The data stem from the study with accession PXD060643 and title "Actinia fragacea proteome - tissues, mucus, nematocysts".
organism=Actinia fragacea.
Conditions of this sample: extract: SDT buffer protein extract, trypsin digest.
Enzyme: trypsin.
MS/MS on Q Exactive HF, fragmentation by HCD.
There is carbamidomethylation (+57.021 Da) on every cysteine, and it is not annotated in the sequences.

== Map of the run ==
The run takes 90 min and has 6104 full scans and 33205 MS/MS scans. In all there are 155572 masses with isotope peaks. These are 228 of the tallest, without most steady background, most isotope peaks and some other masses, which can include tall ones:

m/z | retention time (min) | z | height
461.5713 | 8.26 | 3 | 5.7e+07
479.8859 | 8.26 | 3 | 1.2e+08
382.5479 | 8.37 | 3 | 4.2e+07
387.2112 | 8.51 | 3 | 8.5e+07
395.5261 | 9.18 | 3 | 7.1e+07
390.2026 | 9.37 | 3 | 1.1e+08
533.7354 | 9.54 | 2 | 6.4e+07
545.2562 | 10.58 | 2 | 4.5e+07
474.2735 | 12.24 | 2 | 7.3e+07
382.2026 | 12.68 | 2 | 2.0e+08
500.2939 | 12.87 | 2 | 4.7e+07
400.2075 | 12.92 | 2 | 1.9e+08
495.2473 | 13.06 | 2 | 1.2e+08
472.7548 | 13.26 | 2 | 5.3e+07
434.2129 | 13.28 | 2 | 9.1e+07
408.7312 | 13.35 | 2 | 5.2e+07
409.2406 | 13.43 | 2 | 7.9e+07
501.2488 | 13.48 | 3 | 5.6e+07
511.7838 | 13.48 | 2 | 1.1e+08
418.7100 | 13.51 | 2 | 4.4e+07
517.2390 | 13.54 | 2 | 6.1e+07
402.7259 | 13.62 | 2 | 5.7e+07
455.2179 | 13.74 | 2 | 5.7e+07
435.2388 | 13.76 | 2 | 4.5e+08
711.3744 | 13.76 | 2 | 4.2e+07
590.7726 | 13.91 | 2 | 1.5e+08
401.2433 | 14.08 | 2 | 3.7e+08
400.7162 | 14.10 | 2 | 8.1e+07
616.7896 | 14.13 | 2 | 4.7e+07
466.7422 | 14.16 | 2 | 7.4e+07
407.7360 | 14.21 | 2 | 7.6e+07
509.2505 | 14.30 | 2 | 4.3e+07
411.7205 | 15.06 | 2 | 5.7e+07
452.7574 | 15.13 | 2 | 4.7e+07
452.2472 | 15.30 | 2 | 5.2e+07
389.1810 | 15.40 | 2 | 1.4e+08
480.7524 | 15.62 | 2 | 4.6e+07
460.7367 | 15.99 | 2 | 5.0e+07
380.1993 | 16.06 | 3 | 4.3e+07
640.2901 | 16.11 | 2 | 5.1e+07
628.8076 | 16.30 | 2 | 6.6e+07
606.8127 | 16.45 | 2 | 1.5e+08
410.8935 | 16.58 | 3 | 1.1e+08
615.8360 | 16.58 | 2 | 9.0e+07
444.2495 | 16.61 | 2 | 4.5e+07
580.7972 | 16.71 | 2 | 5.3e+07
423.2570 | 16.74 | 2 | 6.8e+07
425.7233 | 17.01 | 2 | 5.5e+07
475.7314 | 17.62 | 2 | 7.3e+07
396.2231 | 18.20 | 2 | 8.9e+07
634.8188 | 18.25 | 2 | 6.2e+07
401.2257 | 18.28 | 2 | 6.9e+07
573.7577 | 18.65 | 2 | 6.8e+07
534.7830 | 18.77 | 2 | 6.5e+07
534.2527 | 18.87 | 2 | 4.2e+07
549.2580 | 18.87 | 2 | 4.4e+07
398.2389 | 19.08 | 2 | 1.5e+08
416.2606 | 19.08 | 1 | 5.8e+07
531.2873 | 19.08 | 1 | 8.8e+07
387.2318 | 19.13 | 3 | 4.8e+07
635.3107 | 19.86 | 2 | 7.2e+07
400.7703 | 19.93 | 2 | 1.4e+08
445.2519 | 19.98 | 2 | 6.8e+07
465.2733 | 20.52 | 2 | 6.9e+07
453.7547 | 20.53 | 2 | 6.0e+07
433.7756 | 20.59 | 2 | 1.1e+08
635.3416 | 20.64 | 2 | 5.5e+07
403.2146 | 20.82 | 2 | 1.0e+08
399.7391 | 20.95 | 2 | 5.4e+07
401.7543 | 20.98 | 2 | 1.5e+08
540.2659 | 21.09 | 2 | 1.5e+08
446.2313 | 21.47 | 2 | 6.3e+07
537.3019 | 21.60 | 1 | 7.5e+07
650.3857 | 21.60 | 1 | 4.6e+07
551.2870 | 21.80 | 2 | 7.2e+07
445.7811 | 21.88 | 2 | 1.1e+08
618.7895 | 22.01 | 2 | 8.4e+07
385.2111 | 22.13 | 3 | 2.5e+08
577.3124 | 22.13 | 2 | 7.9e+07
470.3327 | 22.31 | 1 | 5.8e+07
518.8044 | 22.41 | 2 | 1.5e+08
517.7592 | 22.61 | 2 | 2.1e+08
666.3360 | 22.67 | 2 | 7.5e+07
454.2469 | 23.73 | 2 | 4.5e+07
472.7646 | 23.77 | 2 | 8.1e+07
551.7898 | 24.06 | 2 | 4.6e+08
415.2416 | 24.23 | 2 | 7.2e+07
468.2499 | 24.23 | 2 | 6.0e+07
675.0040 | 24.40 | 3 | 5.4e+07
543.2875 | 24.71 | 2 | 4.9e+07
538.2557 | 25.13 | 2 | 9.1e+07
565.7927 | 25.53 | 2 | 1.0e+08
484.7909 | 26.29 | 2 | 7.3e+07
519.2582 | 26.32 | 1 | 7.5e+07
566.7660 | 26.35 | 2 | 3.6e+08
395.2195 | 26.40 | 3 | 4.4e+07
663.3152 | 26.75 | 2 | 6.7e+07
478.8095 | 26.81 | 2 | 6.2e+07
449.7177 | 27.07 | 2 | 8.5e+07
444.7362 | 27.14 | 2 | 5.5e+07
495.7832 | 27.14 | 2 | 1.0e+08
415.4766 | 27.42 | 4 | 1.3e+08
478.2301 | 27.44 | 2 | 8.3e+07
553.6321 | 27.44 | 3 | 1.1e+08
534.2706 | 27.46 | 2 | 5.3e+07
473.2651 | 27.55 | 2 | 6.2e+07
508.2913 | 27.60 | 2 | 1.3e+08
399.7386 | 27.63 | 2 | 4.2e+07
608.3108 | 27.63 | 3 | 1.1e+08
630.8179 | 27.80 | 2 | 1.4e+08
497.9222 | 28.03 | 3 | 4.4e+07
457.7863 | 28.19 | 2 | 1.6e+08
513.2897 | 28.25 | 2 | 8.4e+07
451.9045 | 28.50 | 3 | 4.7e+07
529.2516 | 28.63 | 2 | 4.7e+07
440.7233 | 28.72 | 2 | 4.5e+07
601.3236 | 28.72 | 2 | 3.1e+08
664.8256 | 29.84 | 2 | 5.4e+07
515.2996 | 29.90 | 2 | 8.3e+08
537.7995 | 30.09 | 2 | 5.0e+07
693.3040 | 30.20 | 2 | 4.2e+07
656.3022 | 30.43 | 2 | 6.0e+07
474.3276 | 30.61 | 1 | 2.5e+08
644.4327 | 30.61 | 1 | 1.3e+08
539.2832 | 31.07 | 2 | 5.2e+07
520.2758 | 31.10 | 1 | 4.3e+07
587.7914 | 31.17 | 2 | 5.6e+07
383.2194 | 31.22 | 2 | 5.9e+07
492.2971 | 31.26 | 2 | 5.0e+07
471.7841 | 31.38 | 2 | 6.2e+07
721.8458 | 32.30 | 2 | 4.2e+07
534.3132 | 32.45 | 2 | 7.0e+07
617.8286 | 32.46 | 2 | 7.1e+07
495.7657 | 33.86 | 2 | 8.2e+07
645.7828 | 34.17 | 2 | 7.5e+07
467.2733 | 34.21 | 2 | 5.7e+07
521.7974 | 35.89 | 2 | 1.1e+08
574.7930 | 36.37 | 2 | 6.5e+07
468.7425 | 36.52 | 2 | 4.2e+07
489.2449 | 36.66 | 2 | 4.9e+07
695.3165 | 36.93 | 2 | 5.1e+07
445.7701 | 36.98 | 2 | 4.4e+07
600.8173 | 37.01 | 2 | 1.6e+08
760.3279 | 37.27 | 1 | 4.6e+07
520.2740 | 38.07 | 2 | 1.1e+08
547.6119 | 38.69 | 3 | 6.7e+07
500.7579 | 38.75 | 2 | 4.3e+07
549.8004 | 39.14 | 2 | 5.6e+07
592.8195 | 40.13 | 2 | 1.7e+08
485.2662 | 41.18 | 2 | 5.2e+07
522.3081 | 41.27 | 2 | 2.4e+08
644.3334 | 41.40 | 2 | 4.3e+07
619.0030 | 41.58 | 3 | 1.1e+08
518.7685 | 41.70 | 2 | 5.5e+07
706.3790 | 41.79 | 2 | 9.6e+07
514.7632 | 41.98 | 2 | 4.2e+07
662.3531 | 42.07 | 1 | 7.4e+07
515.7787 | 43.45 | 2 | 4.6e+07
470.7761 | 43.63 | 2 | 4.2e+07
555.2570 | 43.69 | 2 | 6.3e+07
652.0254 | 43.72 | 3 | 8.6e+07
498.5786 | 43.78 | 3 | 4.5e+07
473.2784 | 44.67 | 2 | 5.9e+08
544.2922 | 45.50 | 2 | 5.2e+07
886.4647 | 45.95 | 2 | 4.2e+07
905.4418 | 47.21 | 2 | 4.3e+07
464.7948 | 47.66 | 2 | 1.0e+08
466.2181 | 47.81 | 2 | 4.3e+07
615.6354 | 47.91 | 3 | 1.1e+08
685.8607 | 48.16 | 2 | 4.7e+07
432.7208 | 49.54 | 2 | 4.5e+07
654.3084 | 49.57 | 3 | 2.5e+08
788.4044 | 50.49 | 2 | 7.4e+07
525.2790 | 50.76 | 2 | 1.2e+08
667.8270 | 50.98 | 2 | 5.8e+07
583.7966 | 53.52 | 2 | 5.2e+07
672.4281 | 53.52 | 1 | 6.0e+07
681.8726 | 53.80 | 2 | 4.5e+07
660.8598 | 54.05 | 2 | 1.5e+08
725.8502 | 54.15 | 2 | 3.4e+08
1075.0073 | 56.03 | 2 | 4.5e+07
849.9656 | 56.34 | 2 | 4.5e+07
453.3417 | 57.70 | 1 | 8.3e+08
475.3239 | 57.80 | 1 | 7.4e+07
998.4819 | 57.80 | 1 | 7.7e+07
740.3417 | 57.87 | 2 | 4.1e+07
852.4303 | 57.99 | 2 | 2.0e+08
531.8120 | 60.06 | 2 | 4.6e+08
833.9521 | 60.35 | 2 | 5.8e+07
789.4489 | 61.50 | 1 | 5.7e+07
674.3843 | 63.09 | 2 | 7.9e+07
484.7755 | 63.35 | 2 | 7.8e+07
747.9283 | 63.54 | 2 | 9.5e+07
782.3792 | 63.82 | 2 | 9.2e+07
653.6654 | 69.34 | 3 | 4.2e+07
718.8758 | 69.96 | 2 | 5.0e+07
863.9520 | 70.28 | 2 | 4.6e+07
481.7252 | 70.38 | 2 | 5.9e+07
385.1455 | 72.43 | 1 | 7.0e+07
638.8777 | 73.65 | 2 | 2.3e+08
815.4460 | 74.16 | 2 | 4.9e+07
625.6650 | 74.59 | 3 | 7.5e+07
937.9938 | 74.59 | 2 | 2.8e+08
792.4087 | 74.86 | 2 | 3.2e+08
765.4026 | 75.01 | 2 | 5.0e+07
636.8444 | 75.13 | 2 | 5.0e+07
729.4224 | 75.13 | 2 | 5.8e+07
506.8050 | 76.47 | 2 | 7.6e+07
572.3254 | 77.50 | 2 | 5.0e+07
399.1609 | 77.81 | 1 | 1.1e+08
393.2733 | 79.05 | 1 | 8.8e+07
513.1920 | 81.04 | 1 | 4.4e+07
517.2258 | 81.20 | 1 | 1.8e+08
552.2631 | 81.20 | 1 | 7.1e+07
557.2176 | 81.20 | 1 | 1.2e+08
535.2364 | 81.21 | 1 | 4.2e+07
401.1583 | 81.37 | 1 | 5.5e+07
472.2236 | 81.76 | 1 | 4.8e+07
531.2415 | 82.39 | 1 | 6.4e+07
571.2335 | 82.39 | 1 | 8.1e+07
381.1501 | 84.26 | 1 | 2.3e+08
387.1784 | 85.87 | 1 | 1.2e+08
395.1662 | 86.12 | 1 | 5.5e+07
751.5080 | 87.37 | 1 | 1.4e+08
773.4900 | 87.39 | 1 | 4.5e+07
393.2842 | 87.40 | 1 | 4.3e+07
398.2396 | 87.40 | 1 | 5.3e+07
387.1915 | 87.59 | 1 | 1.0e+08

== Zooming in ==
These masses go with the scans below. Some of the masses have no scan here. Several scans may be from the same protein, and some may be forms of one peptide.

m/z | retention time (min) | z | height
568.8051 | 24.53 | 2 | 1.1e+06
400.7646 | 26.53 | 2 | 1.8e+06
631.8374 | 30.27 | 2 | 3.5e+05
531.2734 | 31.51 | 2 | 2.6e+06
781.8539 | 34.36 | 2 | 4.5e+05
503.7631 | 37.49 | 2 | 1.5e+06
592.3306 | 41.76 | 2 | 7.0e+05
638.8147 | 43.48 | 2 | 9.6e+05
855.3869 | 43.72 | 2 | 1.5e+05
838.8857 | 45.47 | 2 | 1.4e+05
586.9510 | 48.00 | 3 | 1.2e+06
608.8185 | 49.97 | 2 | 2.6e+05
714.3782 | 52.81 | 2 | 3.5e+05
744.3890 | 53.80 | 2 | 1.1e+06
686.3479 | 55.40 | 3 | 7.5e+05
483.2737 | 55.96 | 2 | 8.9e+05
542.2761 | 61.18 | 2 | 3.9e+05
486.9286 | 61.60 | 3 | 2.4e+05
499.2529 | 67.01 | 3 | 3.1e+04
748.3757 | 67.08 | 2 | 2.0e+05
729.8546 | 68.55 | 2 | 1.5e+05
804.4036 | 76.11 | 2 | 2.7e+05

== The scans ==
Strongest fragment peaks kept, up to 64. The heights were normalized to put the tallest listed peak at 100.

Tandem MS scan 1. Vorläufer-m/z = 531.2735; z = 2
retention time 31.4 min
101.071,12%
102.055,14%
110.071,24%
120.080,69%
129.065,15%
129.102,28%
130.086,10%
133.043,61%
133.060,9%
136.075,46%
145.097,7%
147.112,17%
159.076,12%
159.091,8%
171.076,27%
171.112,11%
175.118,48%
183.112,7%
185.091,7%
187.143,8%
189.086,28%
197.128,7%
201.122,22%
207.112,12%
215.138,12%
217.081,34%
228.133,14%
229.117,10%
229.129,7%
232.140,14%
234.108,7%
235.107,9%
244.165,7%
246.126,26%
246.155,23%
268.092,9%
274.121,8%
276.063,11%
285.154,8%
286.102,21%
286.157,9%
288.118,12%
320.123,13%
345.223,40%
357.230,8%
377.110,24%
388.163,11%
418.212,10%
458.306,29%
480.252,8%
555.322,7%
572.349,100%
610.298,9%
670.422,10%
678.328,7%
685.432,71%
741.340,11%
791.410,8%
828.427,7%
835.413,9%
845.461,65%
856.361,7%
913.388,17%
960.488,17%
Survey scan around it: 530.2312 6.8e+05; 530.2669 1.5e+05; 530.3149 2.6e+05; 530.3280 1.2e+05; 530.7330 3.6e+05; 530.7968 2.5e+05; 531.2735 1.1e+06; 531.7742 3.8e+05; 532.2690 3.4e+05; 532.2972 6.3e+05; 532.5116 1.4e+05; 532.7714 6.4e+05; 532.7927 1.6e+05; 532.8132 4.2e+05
Peaks accounted for: y1 = 175.12 | y2 = 246.16 | y3 = 345.22 | y4 = 458.31 | y5 = 572.35 | y6 = 685.43 | y7 = 845.46 | y8 = 960.49 | b2 = 217.08 | b3 = 377.11 | y2-NH3 = 229.13 | y5-NH3 = 555.32 | a2 = 189.09 | int(VA) = 171.11 | int(LN) = 228.13 | int(CL-CO) = 246.13 | int(CL) = 274.12 | int(DC) = 276.06 | int(CLN) = 388.16 | immonium C(cam) = 133.04
Peptide: TDCLNIVAR [very strong]
Protein: Uncharacterized protein LOC116294664 isoform X1 (LOC116294664, A0A6P8HZX9, Actinia tenebrosa)

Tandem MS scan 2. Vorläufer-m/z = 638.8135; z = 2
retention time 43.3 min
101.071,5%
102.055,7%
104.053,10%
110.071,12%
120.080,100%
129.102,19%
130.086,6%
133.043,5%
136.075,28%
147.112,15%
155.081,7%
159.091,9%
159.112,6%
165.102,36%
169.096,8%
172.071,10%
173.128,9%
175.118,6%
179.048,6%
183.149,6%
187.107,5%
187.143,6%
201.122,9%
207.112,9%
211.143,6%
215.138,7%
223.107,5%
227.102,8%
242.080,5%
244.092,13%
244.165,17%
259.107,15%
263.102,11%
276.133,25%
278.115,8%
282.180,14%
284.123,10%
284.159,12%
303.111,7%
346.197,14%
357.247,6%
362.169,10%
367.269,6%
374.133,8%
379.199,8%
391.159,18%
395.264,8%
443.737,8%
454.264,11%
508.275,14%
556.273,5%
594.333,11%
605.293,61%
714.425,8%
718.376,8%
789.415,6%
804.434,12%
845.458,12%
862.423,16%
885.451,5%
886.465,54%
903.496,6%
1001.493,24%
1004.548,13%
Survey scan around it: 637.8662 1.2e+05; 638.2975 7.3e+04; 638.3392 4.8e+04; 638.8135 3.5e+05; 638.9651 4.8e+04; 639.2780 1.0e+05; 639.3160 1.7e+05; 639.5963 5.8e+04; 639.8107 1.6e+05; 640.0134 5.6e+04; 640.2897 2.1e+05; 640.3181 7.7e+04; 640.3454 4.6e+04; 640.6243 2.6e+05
Peaks accounted for: y1 = 147.11 | y3 = 379.20 | y5 = 605.29 | y6 = 718.38 | y7 = 789.42 | y8 = 886.47 | y8^2 = 443.74 | y9 = 1001.49 | b2 = 276.13 | b3 = 391.16 | y1-H2O = 129.10 | y1-NH3 = 130.09 | y3-NH3 = 362.17 | y10-H2O^2 = 556.27 | b2-NH3 = 259.11 | b3-NH3 = 374.13 | int(PA) = 169.10 | int(LP-CO) = 183.15 | int(LP) = 211.14 | int(PE) = 227.10 | int(QD) = 244.09 | int(PAL) = 282.18 | int(DPA) = 284.12 | int(PALPE) = 508.28 | immonium Q = 101.07 | immonium E = 102.06 | immonium M = 104.05 | immonium F = 120.08
Peptide: FQDPALPEMTK [very strong]
Protein: Acyl-CoA dehydrogenase family member 10-like (LOC116292790, A0A6P8HTJ2, Actinia tenebrosa)

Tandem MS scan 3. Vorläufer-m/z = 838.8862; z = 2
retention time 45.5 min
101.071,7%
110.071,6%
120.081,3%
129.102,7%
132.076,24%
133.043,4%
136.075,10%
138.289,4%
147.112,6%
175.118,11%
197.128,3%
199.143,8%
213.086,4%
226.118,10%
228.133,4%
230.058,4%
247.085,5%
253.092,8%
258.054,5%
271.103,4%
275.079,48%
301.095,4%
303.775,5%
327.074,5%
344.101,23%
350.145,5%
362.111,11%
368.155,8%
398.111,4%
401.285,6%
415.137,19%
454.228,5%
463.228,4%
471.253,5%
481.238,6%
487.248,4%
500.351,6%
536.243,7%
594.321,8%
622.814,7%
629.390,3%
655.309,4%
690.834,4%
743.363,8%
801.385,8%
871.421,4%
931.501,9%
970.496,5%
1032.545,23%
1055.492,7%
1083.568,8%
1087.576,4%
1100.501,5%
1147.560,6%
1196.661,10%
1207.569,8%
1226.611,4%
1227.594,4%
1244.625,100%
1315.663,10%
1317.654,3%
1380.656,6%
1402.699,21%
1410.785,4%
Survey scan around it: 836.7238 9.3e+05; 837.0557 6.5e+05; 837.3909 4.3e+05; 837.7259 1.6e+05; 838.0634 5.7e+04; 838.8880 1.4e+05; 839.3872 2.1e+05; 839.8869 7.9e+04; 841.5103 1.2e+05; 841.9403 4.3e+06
Peaks accounted for: y1 = 175.12 | y3 = 401.29 | y4 = 500.35 | y5 = 629.39 | y8 = 931.50 | y9 = 1032.55 | y11 = 1244.63 | y11^2 = 622.81 | y12 = 1315.66 | y13 = 1402.70 | b2 = 275.08 | b3 = 362.11 | y11-H2O = 1226.61 | y11-NH3 = 1227.59 | b2-NH3 = 258.05 | b3-H2O = 344.10 | b4-H2O = 415.14 | a2 = 247.09 | int(PD) = 213.09 | immonium C(cam) = 133.04
Peptide: NCSAPDTGNMEVLIR [very strong]
Protein: Acyl-CoA dehydrogenase family member 10-like (LOC116292790, A0A6P8HTJ2, Actinia tenebrosa)

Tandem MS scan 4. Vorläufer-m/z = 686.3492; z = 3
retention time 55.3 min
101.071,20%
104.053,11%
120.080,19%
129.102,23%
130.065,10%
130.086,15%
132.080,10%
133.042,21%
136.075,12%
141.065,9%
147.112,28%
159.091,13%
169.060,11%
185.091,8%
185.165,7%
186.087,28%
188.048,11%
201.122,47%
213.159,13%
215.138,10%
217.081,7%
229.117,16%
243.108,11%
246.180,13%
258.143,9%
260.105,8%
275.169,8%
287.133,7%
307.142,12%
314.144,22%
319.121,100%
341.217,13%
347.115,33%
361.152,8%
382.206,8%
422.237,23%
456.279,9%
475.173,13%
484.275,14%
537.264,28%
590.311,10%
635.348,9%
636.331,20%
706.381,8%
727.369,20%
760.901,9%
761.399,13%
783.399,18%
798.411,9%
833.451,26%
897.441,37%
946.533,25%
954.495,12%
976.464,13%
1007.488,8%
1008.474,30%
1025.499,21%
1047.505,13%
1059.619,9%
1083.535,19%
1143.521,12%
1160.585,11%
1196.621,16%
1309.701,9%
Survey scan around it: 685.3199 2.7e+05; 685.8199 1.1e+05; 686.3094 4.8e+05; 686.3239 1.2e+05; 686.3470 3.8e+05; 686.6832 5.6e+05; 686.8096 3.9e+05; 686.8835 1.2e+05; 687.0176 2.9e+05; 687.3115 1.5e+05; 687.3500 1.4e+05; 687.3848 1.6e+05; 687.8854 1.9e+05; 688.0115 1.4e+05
Peaks accounted for: y1 = 147.11 | y2 = 246.18 | y5 = 590.31 | y6 = 727.37 | y8 = 954.50 | y9 = 1083.54 | y10 = 1196.62 | y11 = 1309.70 | b2 = 186.09 | b3 = 287.13 | y1-H2O = 129.10 | y1-NH3 = 130.09 | y13-H2O^2 = 760.90 | y13-NH3^2 = 761.40 | b2-NH3 = 169.06 | int(TMQ) = 361.15 | int(QTLL) = 456.28 | immonium Q = 101.07 | immonium M = 104.05
Peptide: ANTTMQTLLENIHNTEVK [very strong]
Protein: Dynein regulatory complex subunit 3 (LOC116291224, A0A6P8HES2, Actinia tenebrosa)

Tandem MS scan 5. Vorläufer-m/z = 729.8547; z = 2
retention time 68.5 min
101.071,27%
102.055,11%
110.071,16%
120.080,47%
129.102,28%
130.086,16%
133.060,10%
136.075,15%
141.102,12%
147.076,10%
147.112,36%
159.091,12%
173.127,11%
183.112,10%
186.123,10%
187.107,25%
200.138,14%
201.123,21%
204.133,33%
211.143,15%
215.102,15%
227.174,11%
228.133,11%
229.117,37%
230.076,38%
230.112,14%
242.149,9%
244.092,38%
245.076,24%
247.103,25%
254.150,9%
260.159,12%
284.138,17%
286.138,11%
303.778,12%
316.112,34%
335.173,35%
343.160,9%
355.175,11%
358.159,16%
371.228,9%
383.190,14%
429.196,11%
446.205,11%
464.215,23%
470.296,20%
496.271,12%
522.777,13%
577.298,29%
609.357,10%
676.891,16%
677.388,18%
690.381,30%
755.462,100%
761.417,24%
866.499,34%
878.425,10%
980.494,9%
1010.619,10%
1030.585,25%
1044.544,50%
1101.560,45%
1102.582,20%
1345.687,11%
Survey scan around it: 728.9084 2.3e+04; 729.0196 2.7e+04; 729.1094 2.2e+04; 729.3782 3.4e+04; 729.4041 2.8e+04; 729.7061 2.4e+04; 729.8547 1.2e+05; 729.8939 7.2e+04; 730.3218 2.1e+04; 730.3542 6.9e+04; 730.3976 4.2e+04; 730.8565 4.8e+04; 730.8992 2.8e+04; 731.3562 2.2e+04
Peaks accounted for: y1 = 147.11 | y2 = 204.13 | y3 = 335.17 | y4 = 464.22 | y5 = 577.30 | y6 = 690.38 | y7 = 761.42 | y9 = 1044.54 | y9^2 = 522.78 | y10 = 1101.56 | b3 = 230.08 | y1-H2O = 129.10 | y1-NH3 = 130.09 | y2-H2O = 186.12 | y2-NH3 = 187.11 | y4-H2O = 446.21 | int(PWA) = 355.18 | immonium Q = 101.07 | immonium E = 102.06 | immonium W = 159.09
Peptide: GGDQGPWALLEMGK [very strong]
Protein: Acyl-CoA dehydrogenase family member 10-like (LOC116292790, A0A6P8HTJ2, Actinia tenebrosa)

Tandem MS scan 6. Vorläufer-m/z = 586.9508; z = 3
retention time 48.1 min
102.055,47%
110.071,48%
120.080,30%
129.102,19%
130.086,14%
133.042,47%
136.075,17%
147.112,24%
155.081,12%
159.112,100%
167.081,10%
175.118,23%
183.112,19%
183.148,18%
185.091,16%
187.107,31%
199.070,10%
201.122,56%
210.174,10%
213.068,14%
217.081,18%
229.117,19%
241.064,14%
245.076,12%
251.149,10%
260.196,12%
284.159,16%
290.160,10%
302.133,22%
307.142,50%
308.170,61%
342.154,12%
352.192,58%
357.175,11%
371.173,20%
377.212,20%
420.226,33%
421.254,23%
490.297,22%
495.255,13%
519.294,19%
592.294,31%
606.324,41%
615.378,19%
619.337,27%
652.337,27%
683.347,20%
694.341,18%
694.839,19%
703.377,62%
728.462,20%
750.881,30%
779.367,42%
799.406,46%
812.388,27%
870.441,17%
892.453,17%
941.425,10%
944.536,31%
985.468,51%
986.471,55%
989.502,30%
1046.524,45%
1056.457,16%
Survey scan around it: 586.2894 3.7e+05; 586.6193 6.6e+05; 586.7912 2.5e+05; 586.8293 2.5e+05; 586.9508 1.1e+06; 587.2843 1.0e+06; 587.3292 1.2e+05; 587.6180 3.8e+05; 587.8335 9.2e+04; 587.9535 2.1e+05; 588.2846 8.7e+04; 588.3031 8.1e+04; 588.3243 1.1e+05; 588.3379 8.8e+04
Peaks accounted for: -
Peptide: unidentified

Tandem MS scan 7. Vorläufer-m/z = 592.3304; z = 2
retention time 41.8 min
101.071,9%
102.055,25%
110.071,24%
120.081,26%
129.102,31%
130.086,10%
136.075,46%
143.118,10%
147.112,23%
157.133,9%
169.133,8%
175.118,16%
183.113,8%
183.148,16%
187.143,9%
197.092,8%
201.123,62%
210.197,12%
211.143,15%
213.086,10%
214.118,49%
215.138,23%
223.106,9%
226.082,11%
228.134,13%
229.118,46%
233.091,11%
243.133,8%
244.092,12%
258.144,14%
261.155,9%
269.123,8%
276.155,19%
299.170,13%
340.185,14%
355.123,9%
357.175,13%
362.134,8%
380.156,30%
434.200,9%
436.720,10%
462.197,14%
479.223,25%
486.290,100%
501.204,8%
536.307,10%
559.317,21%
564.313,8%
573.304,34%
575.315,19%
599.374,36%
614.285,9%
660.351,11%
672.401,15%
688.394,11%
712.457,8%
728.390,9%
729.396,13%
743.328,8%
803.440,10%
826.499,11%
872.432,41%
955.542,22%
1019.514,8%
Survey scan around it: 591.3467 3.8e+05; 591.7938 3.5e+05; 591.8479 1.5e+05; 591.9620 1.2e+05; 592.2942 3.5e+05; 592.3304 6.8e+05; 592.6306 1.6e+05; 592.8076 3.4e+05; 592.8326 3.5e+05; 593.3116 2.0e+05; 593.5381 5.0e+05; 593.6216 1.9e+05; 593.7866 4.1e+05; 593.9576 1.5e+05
Peaks accounted for: y1 = 147.11 | y2 = 276.16 | y4 = 486.29 | y5 = 599.37 | y6 = 712.46 | y7 = 826.50 | y8 = 955.54 | b2 = 229.12 | y1-H2O = 129.10 | y1-NH3 = 130.09 | y2-H2O = 258.14 | a2 = 201.12 | int(PIE) = 340.19 | int(ENI) = 357.18 | immonium E = 102.06
Peptide: VEENILPIEK [very strong]
Protein: Acyl-CoA dehydrogenase family member 10-like (LOC116292790, A0A6P8HTJ2, Actinia tenebrosa)

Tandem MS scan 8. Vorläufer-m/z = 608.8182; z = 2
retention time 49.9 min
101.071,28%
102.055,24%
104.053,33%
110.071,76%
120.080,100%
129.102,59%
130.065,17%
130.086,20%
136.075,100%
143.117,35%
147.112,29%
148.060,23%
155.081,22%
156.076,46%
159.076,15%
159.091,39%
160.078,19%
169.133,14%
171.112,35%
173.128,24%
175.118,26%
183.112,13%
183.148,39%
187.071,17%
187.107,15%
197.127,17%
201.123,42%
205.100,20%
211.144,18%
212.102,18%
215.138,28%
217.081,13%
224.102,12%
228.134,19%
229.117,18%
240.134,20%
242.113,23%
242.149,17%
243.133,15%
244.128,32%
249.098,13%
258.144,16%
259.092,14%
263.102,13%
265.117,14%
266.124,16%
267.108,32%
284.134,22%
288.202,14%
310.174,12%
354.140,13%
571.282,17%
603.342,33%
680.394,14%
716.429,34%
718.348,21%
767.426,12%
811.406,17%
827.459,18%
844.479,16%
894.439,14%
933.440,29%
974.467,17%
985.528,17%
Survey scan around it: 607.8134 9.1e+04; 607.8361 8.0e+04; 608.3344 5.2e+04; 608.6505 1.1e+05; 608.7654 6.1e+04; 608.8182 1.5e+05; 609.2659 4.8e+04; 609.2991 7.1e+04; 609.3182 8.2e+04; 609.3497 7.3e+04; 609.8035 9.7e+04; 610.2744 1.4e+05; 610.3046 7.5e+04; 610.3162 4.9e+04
Peaks accounted for: y1 = 156.08 | y2 = 284.13 | y5 = 571.28 | y6 = 718.35 | y9 = 933.44 | b2 = 171.11 | y2-H2O = 266.12 | y2-NH3 = 267.11 | a2 = 143.12 | int(GIG) = 228.13 | int(IGS-H2O) = 240.13 | int(IGS) = 258.14 | immonium Q = 101.07 | immonium H = 110.07 | immonium F = 120.08
Peptide: LGIGSAFSSIQH [very strong]
Protein: Uncharacterized protein LOC116294664 isoform X1 (LOC116294664, A0A6P8HZX9, Actinia tenebrosa)

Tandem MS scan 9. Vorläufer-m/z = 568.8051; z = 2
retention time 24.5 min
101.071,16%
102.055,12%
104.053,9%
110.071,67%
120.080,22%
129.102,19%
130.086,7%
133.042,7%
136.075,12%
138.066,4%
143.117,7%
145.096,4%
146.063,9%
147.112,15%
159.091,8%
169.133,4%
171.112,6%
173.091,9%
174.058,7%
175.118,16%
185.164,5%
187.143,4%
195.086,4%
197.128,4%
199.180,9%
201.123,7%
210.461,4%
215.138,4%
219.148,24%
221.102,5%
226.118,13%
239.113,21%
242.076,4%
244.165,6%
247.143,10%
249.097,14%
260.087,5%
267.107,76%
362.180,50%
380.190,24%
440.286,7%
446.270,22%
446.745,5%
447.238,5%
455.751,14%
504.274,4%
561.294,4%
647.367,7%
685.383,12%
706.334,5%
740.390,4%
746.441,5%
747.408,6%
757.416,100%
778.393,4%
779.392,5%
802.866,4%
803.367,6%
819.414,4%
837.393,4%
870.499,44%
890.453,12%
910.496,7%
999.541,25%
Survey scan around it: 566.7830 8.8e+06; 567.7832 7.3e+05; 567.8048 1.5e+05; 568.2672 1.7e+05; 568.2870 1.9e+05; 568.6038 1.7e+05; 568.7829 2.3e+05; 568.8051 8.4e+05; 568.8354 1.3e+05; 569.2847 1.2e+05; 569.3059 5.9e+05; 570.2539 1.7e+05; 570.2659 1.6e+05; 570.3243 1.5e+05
Peaks accounted for: y1 = 175.12 | y4 = 446.27 | y5 = 561.29 | y7 = 757.42 | y8 = 870.50 | y9 = 999.54 | b2 = 267.11 | b3 = 380.19 | y7-NH3 = 740.39 | b2-H2O = 249.10 | b3-H2O = 362.18 | a2 = 239.11 | int(PV-CO) = 169.13 | int(PV) = 197.13 | int(SL) = 201.12 | immonium E = 102.06 | immonium H = 110.07
Peptide: HEIPVDSLAR [very strong]
Protein: Acyl-CoA dehydrogenase family member 10-like (LOC116292790, A0A6P8HTJ2, Actinia tenebrosa)

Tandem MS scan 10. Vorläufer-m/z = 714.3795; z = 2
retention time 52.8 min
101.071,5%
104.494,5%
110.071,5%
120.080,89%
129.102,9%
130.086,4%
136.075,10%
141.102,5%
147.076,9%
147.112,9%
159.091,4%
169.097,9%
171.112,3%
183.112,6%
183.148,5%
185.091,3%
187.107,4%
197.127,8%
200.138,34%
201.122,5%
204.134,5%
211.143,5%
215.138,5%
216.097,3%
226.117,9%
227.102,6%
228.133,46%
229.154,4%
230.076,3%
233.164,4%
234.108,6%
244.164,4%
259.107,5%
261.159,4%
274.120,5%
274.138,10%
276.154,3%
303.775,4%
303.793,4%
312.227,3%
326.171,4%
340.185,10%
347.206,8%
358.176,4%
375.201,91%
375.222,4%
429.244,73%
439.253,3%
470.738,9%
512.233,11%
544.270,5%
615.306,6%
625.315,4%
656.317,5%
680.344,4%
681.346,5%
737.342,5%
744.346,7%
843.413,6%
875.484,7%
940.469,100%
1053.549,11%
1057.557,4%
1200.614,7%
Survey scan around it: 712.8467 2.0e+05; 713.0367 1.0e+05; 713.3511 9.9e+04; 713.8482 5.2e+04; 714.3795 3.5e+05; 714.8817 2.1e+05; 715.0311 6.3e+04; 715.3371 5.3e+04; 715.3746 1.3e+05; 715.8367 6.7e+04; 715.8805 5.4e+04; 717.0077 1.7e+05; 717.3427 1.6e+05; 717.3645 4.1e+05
Peaks accounted for: y1 = 147.11 | y2 = 204.13 | y4 = 429.24 | y5 = 544.27 | y6 = 615.31 | y7 = 744.35 | y8 = 843.41 | y9 = 940.47 | y9^2 = 470.74 | y10 = 1053.55 | y11 = 1200.61 | b2 = 228.13 | b3 = 375.20 | y1-H2O = 129.10 | y1-NH3 = 130.09 | y2-NH3 = 187.11 | b3-NH3 = 358.18 | a2 = 200.14 | a3 = 347.21 | int(IP-CO) = 183.15 | int(PV) = 197.13 | int(IP) = 211.14 | int(PQ) = 226.12 | int(LF-CO) = 233.16 | int(LF) = 261.16 | int(PVE) = 326.17 | int(IPVE) = 439.25 | int(PVEAD) = 512.23 | immonium Q = 101.07 | immonium F = 120.08
Peptide: NLFIPVEADPQGK [very strong]
Protein: Acyl-CoA dehydrogenase family member 10-like (LOC116292790, A0A6P8HTJ2, Actinia tenebrosa)

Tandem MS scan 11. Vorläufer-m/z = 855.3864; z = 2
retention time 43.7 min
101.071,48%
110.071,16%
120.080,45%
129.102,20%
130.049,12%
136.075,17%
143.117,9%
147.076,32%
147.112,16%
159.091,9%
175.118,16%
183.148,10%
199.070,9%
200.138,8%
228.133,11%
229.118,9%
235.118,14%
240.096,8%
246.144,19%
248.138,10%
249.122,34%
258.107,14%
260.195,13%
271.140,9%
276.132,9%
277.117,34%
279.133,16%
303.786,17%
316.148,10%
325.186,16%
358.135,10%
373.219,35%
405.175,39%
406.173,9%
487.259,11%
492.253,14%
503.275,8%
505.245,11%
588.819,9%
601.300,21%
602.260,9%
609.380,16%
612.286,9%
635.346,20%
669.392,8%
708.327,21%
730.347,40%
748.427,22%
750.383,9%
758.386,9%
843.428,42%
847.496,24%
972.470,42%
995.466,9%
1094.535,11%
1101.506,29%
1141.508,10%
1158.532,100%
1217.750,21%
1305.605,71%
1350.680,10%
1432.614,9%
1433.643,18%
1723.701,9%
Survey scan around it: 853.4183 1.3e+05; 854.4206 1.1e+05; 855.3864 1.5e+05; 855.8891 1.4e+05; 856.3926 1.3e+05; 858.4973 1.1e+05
Peaks accounted for: y1 = 175.12 | y3 = 373.22 | y4 = 487.26 | y5 = 601.30 | y6 = 730.35 | y7 = 843.43 | y8 = 972.47 | y9 = 1101.51 | y10 = 1158.53 | y11 = 1305.61 | y12 = 1433.64 | b2 = 277.12 | b3 = 405.18 | y10-NH3 = 1141.51 | y12-H2O^2 = 708.33 | a2 = 249.12 | int(EQ-H2O) = 240.10 | int(QF-CO) = 248.14 | int(EQ) = 258.11 | int(QF) = 276.13 | int(ENN) = 358.14 | immonium Q = 101.07 | immonium F = 120.08
Peptide: FEQFGEELENNPTR [very strong]
Protein: Uncharacterized protein LOC116294664 isoform X1 (LOC116294664, A0A6P8HZX9, Actinia tenebrosa)

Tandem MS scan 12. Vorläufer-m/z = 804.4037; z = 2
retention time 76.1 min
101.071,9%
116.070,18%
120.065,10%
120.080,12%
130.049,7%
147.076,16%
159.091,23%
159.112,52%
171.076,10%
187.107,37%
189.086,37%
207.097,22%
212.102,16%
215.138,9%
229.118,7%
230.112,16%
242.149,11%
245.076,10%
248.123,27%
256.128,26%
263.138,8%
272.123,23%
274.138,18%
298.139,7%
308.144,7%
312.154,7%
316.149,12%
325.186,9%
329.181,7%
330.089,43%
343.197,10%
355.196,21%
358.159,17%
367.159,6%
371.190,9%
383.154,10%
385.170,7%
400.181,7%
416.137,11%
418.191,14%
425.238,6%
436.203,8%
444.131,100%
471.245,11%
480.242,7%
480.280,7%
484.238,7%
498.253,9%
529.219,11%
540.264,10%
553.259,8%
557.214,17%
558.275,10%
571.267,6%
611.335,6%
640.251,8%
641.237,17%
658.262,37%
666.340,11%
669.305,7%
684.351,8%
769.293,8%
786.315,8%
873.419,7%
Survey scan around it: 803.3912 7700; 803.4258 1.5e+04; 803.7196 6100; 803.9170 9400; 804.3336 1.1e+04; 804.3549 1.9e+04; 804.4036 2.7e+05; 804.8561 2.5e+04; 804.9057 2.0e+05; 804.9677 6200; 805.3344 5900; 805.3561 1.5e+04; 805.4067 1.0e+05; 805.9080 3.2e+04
Peaks accounted for: y1 = 120.07 | y2 = 207.10 | y3 = 308.14 | y4 = 436.20 | b2 = 187.11 | b3 = 274.14 | y2-H2O = 189.09 | y4-H2O = 418.19 | b3-H2O = 256.13 | b4-H2O = 355.20 | b5-H2O = 484.24 | b6-H2O = 571.27 | b7-H2O = 684.35 | a2 = 159.11 | int(SVE-H2O) = 298.14 | int(SVE) = 316.15 | int(IQT-H2O) = 325.19 | int(IQT) = 343.20 | int(LDE) = 358.16 | int(EIQ) = 371.19 | int(LLDE) = 471.25 | immonium Q = 101.07
Peptide: SVSVESLLDEIQTST [strong]
Protein: Acyl-CoA dehydrogenase family member 10-like (LOC116292790, A0A6P8HTJ2, Actinia tenebrosa)

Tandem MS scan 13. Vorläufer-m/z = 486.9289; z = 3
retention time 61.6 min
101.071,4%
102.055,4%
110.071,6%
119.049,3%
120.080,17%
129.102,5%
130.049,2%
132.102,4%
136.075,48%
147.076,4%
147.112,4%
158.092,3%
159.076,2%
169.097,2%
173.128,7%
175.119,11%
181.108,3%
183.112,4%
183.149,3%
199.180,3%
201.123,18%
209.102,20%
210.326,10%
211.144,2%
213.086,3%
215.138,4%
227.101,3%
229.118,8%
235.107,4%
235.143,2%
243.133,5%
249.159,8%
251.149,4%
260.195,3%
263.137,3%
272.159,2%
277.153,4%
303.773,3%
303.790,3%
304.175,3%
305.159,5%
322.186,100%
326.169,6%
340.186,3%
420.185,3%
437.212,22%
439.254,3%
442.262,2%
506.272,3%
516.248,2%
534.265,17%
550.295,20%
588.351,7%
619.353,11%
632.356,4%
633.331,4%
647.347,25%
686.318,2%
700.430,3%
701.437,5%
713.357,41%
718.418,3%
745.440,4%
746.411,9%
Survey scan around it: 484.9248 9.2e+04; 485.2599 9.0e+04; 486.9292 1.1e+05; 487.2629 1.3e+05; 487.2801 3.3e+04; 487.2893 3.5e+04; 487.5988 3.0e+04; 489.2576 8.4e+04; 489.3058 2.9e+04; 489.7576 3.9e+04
Peaks accounted for: y1 = 175.12 | y3 = 437.21 | y4 = 550.30 | y5 = 713.36 | b2 = 209.10 | b3 = 322.19 | b5 = 534.27 | b6 = 647.35 | b7 = 746.41 | y1-NH3 = 158.09 | y2-NH3 = 305.16 | y3-NH3 = 420.19 | b3-H2O = 304.18 | a2 = 181.11 | a5 = 506.27 | a6 = 619.35 | a7 = 718.42 | int(LP-CO) = 183.15 | int(DL-CO) = 201.12 | int(LP) = 211.14 | int(PD) = 213.09 | int(DL) = 229.12 | int(VY-CO) = 235.14 | int(YL-CO) = 249.16 | int(HL) = 251.15 | int(VY) = 263.14 | int(YL) = 277.15 | int(LPD) = 326.17 | int(LPDL) = 439.25 | immonium H = 110.07 | immonium F = 120.08 | immonium Y = 136.08
Peptide: AHLPDLVYLDFR [very strong]
Protein: Dynein regulatory complex subunit 3 (LOC116291224, A0A6P8HES2, Actinia tenebrosa)

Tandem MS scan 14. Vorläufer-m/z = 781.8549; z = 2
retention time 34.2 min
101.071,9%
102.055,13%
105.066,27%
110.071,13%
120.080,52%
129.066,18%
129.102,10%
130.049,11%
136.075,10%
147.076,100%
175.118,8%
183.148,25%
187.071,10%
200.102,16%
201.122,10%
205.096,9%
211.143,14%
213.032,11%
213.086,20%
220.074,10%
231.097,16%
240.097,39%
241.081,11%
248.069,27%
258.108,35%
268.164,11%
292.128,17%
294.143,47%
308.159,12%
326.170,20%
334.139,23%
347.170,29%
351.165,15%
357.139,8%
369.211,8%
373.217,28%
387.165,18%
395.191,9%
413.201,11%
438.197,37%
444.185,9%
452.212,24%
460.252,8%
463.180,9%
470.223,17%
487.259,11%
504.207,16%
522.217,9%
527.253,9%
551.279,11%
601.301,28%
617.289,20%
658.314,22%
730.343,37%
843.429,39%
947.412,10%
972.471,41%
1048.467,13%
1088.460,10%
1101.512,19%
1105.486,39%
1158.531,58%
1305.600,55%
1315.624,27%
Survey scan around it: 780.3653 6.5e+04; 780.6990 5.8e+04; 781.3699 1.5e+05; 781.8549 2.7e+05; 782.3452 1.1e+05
Compared with scan 11, this peptide measures about 147.06 Da lighter. Shared peaks include that scan's y4, y5, y6, y7, y8, y9, y10 and y11. Moved by the same mass: that scan's b3 to 258.11 (b2 here).
Peaks accounted for: y1 = 175.12 | y3 = 373.22 | y4 = 487.26 | y5 = 601.30 | y6 = 730.34 | y7 = 843.43 | y8 = 972.47 | y9 = 1101.51 | y10 = 1158.53 | y11 = 1305.60 | b2 = 258.11 | b2-H2O = 240.10 | b2-NH3 = 241.08 | b3-H2O = 387.17 | b4-H2O = 444.19 | a1 = 102.06 | int(FGE) = 334.14 | int(FGEE) = 463.18 | immonium Q = 101.07 | immonium F = 120.08
Peptide: EQFGEELENNPTR [very strong]
Protein: Uncharacterized protein LOC116294664 isoform X1 (LOC116294664, A0A6P8HZX9, Actinia tenebrosa)

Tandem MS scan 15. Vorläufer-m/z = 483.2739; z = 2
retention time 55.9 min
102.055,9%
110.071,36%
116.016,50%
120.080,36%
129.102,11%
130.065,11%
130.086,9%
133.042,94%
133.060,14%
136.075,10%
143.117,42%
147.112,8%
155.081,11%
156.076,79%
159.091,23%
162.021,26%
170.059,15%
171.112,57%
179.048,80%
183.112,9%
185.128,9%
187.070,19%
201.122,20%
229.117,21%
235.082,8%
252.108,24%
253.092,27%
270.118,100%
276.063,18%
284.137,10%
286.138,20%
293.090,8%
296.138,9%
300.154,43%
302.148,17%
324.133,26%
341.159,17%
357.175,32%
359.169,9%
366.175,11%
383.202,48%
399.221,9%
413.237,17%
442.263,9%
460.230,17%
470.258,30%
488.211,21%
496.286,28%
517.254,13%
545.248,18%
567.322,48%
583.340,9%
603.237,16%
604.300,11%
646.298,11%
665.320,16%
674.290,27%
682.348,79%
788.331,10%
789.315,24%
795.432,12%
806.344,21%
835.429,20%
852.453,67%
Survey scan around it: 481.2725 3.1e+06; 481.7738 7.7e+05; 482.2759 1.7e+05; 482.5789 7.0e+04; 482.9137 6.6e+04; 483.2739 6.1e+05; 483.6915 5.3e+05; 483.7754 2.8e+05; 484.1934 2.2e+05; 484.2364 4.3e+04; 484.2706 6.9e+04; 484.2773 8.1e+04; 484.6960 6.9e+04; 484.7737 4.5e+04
Peaks accounted for: y1 = 156.08 | y2 = 270.12 | y3 = 383.20 | y4 = 496.29 | y5 = 567.32 | y6 = 682.35 | y7 = 795.43 | y8 = 852.45 | b2 = 171.11 | b4 = 399.22 | b5 = 470.26 | b6 = 583.34 | y2-H2O = 252.11 | y2-NH3 = 253.09 | y3-NH3 = 366.18 | y6-NH3 = 665.32 | y8-NH3 = 835.43 | a2 = 143.12 | a5 = 442.26 | int(AL) = 185.13 | int(DA) = 187.07 | int(ID-CO) = 201.12 | int(ID) = 229.12 | int(GID) = 286.14 | int(IDA) = 300.15 | int(GIDA) = 357.18 | int(IDAL) = 413.24 | immonium H = 110.07
Peptide: IGIDALLNH [very strong]
Protein: Uncharacterized protein LOC116294664 isoform X1 (LOC116294664, A0A6P8HZX9, Actinia tenebrosa)

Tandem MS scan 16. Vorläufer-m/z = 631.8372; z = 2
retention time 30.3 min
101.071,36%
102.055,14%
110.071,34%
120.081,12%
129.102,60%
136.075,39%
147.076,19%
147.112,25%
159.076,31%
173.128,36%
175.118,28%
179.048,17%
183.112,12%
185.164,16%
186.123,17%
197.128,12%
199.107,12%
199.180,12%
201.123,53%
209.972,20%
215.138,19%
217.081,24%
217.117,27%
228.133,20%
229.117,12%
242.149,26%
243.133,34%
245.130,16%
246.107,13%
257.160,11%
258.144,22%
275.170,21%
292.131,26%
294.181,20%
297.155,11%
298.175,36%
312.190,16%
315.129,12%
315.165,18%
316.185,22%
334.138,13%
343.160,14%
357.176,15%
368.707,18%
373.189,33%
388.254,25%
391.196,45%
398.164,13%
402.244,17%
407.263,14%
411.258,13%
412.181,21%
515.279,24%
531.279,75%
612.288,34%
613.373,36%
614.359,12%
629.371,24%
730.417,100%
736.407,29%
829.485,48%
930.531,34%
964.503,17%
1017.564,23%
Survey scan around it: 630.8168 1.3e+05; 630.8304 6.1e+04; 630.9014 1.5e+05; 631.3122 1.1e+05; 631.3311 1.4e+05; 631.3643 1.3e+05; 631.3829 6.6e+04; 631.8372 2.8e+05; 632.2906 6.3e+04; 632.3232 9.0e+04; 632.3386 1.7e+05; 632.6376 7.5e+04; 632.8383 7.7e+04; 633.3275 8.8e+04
Peaks accounted for: y1 = 175.12 | y3 = 402.24 | y5 = 629.37 | y6 = 730.42 | y7 = 829.49 | y8 = 930.53 | y9 = 1017.56 | b2 = 159.08 | b3 = 246.11 | b4-H2O = 315.13 | int(VTN-H2O) = 297.16 | int(VTN) = 315.17
Peptide: TGSSTVTNIINR [very strong]
Protein: Galactosylceramide sulfotransferase-like isoform X1 (LOC116299958, A0A6P8I7J1, Actinia tenebrosa)

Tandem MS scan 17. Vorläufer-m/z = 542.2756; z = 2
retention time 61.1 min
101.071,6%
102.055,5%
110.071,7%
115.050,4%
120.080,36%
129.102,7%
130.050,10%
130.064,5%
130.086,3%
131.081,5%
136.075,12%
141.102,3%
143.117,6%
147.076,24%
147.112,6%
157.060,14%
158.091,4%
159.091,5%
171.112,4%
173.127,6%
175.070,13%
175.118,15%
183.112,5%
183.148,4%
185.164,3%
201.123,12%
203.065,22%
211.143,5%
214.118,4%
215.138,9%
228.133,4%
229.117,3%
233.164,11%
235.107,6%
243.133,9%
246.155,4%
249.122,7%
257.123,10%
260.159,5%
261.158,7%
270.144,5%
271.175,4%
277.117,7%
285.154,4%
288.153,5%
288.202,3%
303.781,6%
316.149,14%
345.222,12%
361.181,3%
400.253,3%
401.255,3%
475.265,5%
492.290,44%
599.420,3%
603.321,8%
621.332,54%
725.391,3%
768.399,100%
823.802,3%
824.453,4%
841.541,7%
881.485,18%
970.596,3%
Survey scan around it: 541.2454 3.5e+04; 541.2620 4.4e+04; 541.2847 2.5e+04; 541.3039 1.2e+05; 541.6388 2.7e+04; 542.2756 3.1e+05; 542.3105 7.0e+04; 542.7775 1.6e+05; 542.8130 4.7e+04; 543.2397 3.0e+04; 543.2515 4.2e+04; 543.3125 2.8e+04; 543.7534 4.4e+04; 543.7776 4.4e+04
Peaks accounted for: y1 = 175.12 | y2 = 288.20 | y3 = 345.22 | y4 = 492.29 | y5 = 621.33 | y6 = 768.40 | y7 = 881.49 | b2 = 203.07 | b3 = 316.15 | y1-NH3 = 158.09 | y2-NH3 = 271.18 | y4-NH3 = 475.27 | y5-H2O = 603.32 | a2 = 175.07 | a3 = 288.15 | int(GL-CO) = 143.12 | int(GL) = 171.11 | int(DI-CO) = 201.12 | int(DI) = 229.12 | int(IF-CO) = 233.16 | int(FE-CO) = 249.12 | int(IF) = 261.16 | int(FE) = 277.12 | immonium E = 102.06 | immonium F = 120.08
Peptide: SDIFEFGLR [very strong]
Protein: Dynein regulatory complex subunit 3 (LOC116291224, A0A6P8HES2, Actinia tenebrosa)

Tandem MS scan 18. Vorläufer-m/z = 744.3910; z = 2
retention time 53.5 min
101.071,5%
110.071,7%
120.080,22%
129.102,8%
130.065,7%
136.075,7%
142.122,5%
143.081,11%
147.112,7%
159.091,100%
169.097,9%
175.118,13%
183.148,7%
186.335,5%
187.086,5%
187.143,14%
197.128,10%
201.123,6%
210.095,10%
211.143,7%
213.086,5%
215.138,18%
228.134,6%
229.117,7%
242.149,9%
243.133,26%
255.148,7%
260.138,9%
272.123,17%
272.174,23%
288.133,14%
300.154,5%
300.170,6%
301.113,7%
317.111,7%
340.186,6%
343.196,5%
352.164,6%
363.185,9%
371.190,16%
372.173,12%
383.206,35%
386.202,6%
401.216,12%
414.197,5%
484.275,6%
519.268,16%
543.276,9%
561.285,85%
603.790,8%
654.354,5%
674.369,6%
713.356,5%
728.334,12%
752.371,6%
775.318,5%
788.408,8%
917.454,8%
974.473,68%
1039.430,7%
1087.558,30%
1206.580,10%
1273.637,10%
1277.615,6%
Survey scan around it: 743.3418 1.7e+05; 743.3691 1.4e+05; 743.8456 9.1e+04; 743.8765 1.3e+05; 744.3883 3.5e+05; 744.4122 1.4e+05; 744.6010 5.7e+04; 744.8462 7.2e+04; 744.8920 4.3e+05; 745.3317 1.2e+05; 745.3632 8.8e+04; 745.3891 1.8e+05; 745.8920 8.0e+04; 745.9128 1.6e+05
Peaks accounted for: y1 = 147.11 | y3 = 363.19 | y5 = 561.29 | y6 = 674.37 | y7 = 788.41 | y8 = 917.45 | y9 = 974.47 | y10 = 1087.56 | y11 = 1273.64 | b2 = 215.14 | b3 = 401.22 | y1-H2O = 129.10 | y5-H2O = 543.28 | b2-H2O = 197.13 | b3-H2O = 383.21 | a2 = 187.14 | int(IP-CO) = 183.15 | int(IP) = 211.14 | int(NI) = 228.13 | int(TW-CO) = 260.14 | int(WL-CO) = 272.17 | int(TW) = 288.13 | int(LGE) = 300.15 | int(WL) = 300.17 | int(GEN) = 301.11 | int(LGEN) = 414.20 | immonium W = 159.09
Peptide: ITWLGENIPTSEK [very strong]
Protein: Acyl-CoA dehydrogenase family member 10-like (LOC116292790, A0A6P8HTJ2, Actinia tenebrosa)

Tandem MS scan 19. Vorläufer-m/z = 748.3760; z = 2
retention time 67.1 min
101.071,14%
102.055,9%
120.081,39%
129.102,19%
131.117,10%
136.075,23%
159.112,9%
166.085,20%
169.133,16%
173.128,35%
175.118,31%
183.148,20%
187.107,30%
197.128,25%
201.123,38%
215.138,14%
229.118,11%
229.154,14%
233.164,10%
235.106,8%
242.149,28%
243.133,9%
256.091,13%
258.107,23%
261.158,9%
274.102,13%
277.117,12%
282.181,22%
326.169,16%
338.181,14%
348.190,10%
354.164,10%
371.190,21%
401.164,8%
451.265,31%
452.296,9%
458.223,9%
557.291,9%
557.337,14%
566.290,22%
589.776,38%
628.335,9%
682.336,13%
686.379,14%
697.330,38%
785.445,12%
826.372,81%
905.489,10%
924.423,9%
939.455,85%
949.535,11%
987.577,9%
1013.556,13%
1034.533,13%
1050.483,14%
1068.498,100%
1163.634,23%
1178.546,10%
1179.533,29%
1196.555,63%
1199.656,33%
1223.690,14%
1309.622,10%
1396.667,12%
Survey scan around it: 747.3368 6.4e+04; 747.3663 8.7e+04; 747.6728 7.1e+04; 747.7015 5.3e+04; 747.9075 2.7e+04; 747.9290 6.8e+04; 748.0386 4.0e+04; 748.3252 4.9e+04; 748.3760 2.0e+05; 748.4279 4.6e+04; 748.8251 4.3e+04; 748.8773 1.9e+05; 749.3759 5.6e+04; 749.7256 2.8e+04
Peaks accounted for: y1 = 175.12 | y2 = 338.18 | y3 = 451.27 | y4 = 566.29 | y5 = 697.33 | y6 = 826.37 | y7 = 939.46 | y8 = 1068.50 | y9 = 1196.56 | y11 = 1396.67 | b2 = 187.11 | b5 = 557.29 | y8-H2O = 1050.48 | y9-H2O = 1178.55 | y9-NH3 = 1179.53 | y9-H2O^2 = 589.78 | b3-H2O = 282.18 | a2 = 159.11 | int(SI-CO) = 173.13 | int(SI) = 201.12 | int(EI-CO) = 215.14 | int(DI) = 229.12 | int(IQ) = 242.15 | int(EI) = 243.13 | int(QE) = 258.11 | int(IQE) = 371.19 | int(SIQE) = 458.22 | immonium Q = 101.07 | immonium E = 102.06 | immonium Y = 136.08
Peptide: VSIQEIEMDIYR [very strong]
Protein: Uncharacterized protein LOC116294664 isoform X1 (LOC116294664, A0A6P8HZX9, Actinia tenebrosa)

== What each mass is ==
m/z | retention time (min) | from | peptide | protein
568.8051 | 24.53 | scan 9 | HEIPVDSLAR | Acyl-CoA dehydrogenase family member 10-like (A0A6P8HTJ2)
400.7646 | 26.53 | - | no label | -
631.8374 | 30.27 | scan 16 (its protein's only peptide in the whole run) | TGSSTVTNIINR | Galactosylceramide sulfotransferase-like isoform X1 (A0A6P8I7J1) (rests on one peptide)
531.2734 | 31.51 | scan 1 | TDCLNIVAR | Uncharacterized protein LOC116294664 isoform X1 (A0A6P8HZX9)
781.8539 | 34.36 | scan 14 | EQFGEELENNPTR | Uncharacterized protein LOC116294664 isoform X1 (A0A6P8HZX9)
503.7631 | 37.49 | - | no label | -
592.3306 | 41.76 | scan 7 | VEENILPIEK | Acyl-CoA dehydrogenase family member 10-like (A0A6P8HTJ2)
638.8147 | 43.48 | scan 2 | FQDPALPEMTK | Acyl-CoA dehydrogenase family member 10-like (A0A6P8HTJ2)
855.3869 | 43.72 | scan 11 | FEQFGEELENNPTR | Uncharacterized protein LOC116294664 isoform X1 (A0A6P8HZX9)
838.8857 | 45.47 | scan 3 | NCSAPDTGNMEVLIR | Acyl-CoA dehydrogenase family member 10-like (A0A6P8HTJ2)
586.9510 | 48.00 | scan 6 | no label | -
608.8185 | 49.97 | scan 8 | LGIGSAFSSIQH | Uncharacterized protein LOC116294664 isoform X1 (A0A6P8HZX9)
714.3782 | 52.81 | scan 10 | NLFIPVEADPQGK | Acyl-CoA dehydrogenase family member 10-like (A0A6P8HTJ2)
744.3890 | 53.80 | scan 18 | ITWLGENIPTSEK | Acyl-CoA dehydrogenase family member 10-like (A0A6P8HTJ2)
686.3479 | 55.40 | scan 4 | ANTTMQTLLENIHNTEVK | Dynein regulatory complex subunit 3 (A0A6P8HES2)
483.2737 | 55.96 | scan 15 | IGIDALLNH | Uncharacterized protein LOC116294664 isoform X1 (A0A6P8HZX9)
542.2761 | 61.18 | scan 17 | SDIFEFGLR | Dynein regulatory complex subunit 3 (A0A6P8HES2)
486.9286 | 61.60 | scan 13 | AHLPDLVYLDFR | Dynein regulatory complex subunit 3 (A0A6P8HES2)
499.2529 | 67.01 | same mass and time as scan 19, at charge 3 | VSIQEIEMDIYR | Uncharacterized protein LOC116294664 isoform X1 (A0A6P8HZX9)
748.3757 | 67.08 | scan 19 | VSIQEIEMDIYR | Uncharacterized protein LOC116294664 isoform X1 (A0A6P8HZX9)
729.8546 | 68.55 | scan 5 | GGDQGPWALLEMGK | Acyl-CoA dehydrogenase family member 10-like (A0A6P8HTJ2)
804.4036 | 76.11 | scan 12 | SVSVESLLDEIQTST | Acyl-CoA dehydrogenase family member 10-like (A0A6P8HTJ2)

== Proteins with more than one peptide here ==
- Scans 1, 8, 11, 14, 15 and 19: 6 peptides of Uncharacterized protein LOC116294664 isoform X1 (LOC116294664, A0A6P8HZX9, Actinia tenebrosa). These scans cover residues 48-59, 268-279, 445-458, 499-507 and 589-597 of its 626 residues.
- Scans 2, 3, 5, 7, 9, 10, 12 and 18: 8 peptides of Acyl-CoA dehydrogenase family member 10-like (LOC116292790, A0A6P8HTJ2, Actinia tenebrosa). These scans cover residues 74-87, 108-122, 256-265, 364-374, 437-449, 645-654, 686-698 and 726-740 of its 1032 residues.
- Scans 4, 13 and 17: 3 peptides of Dynein regulatory complex subunit 3 (LOC116291224, A0A6P8HES2, Actinia tenebrosa). These scans cover residues 180-191, 285-293 and 480-497 of its 526 residues.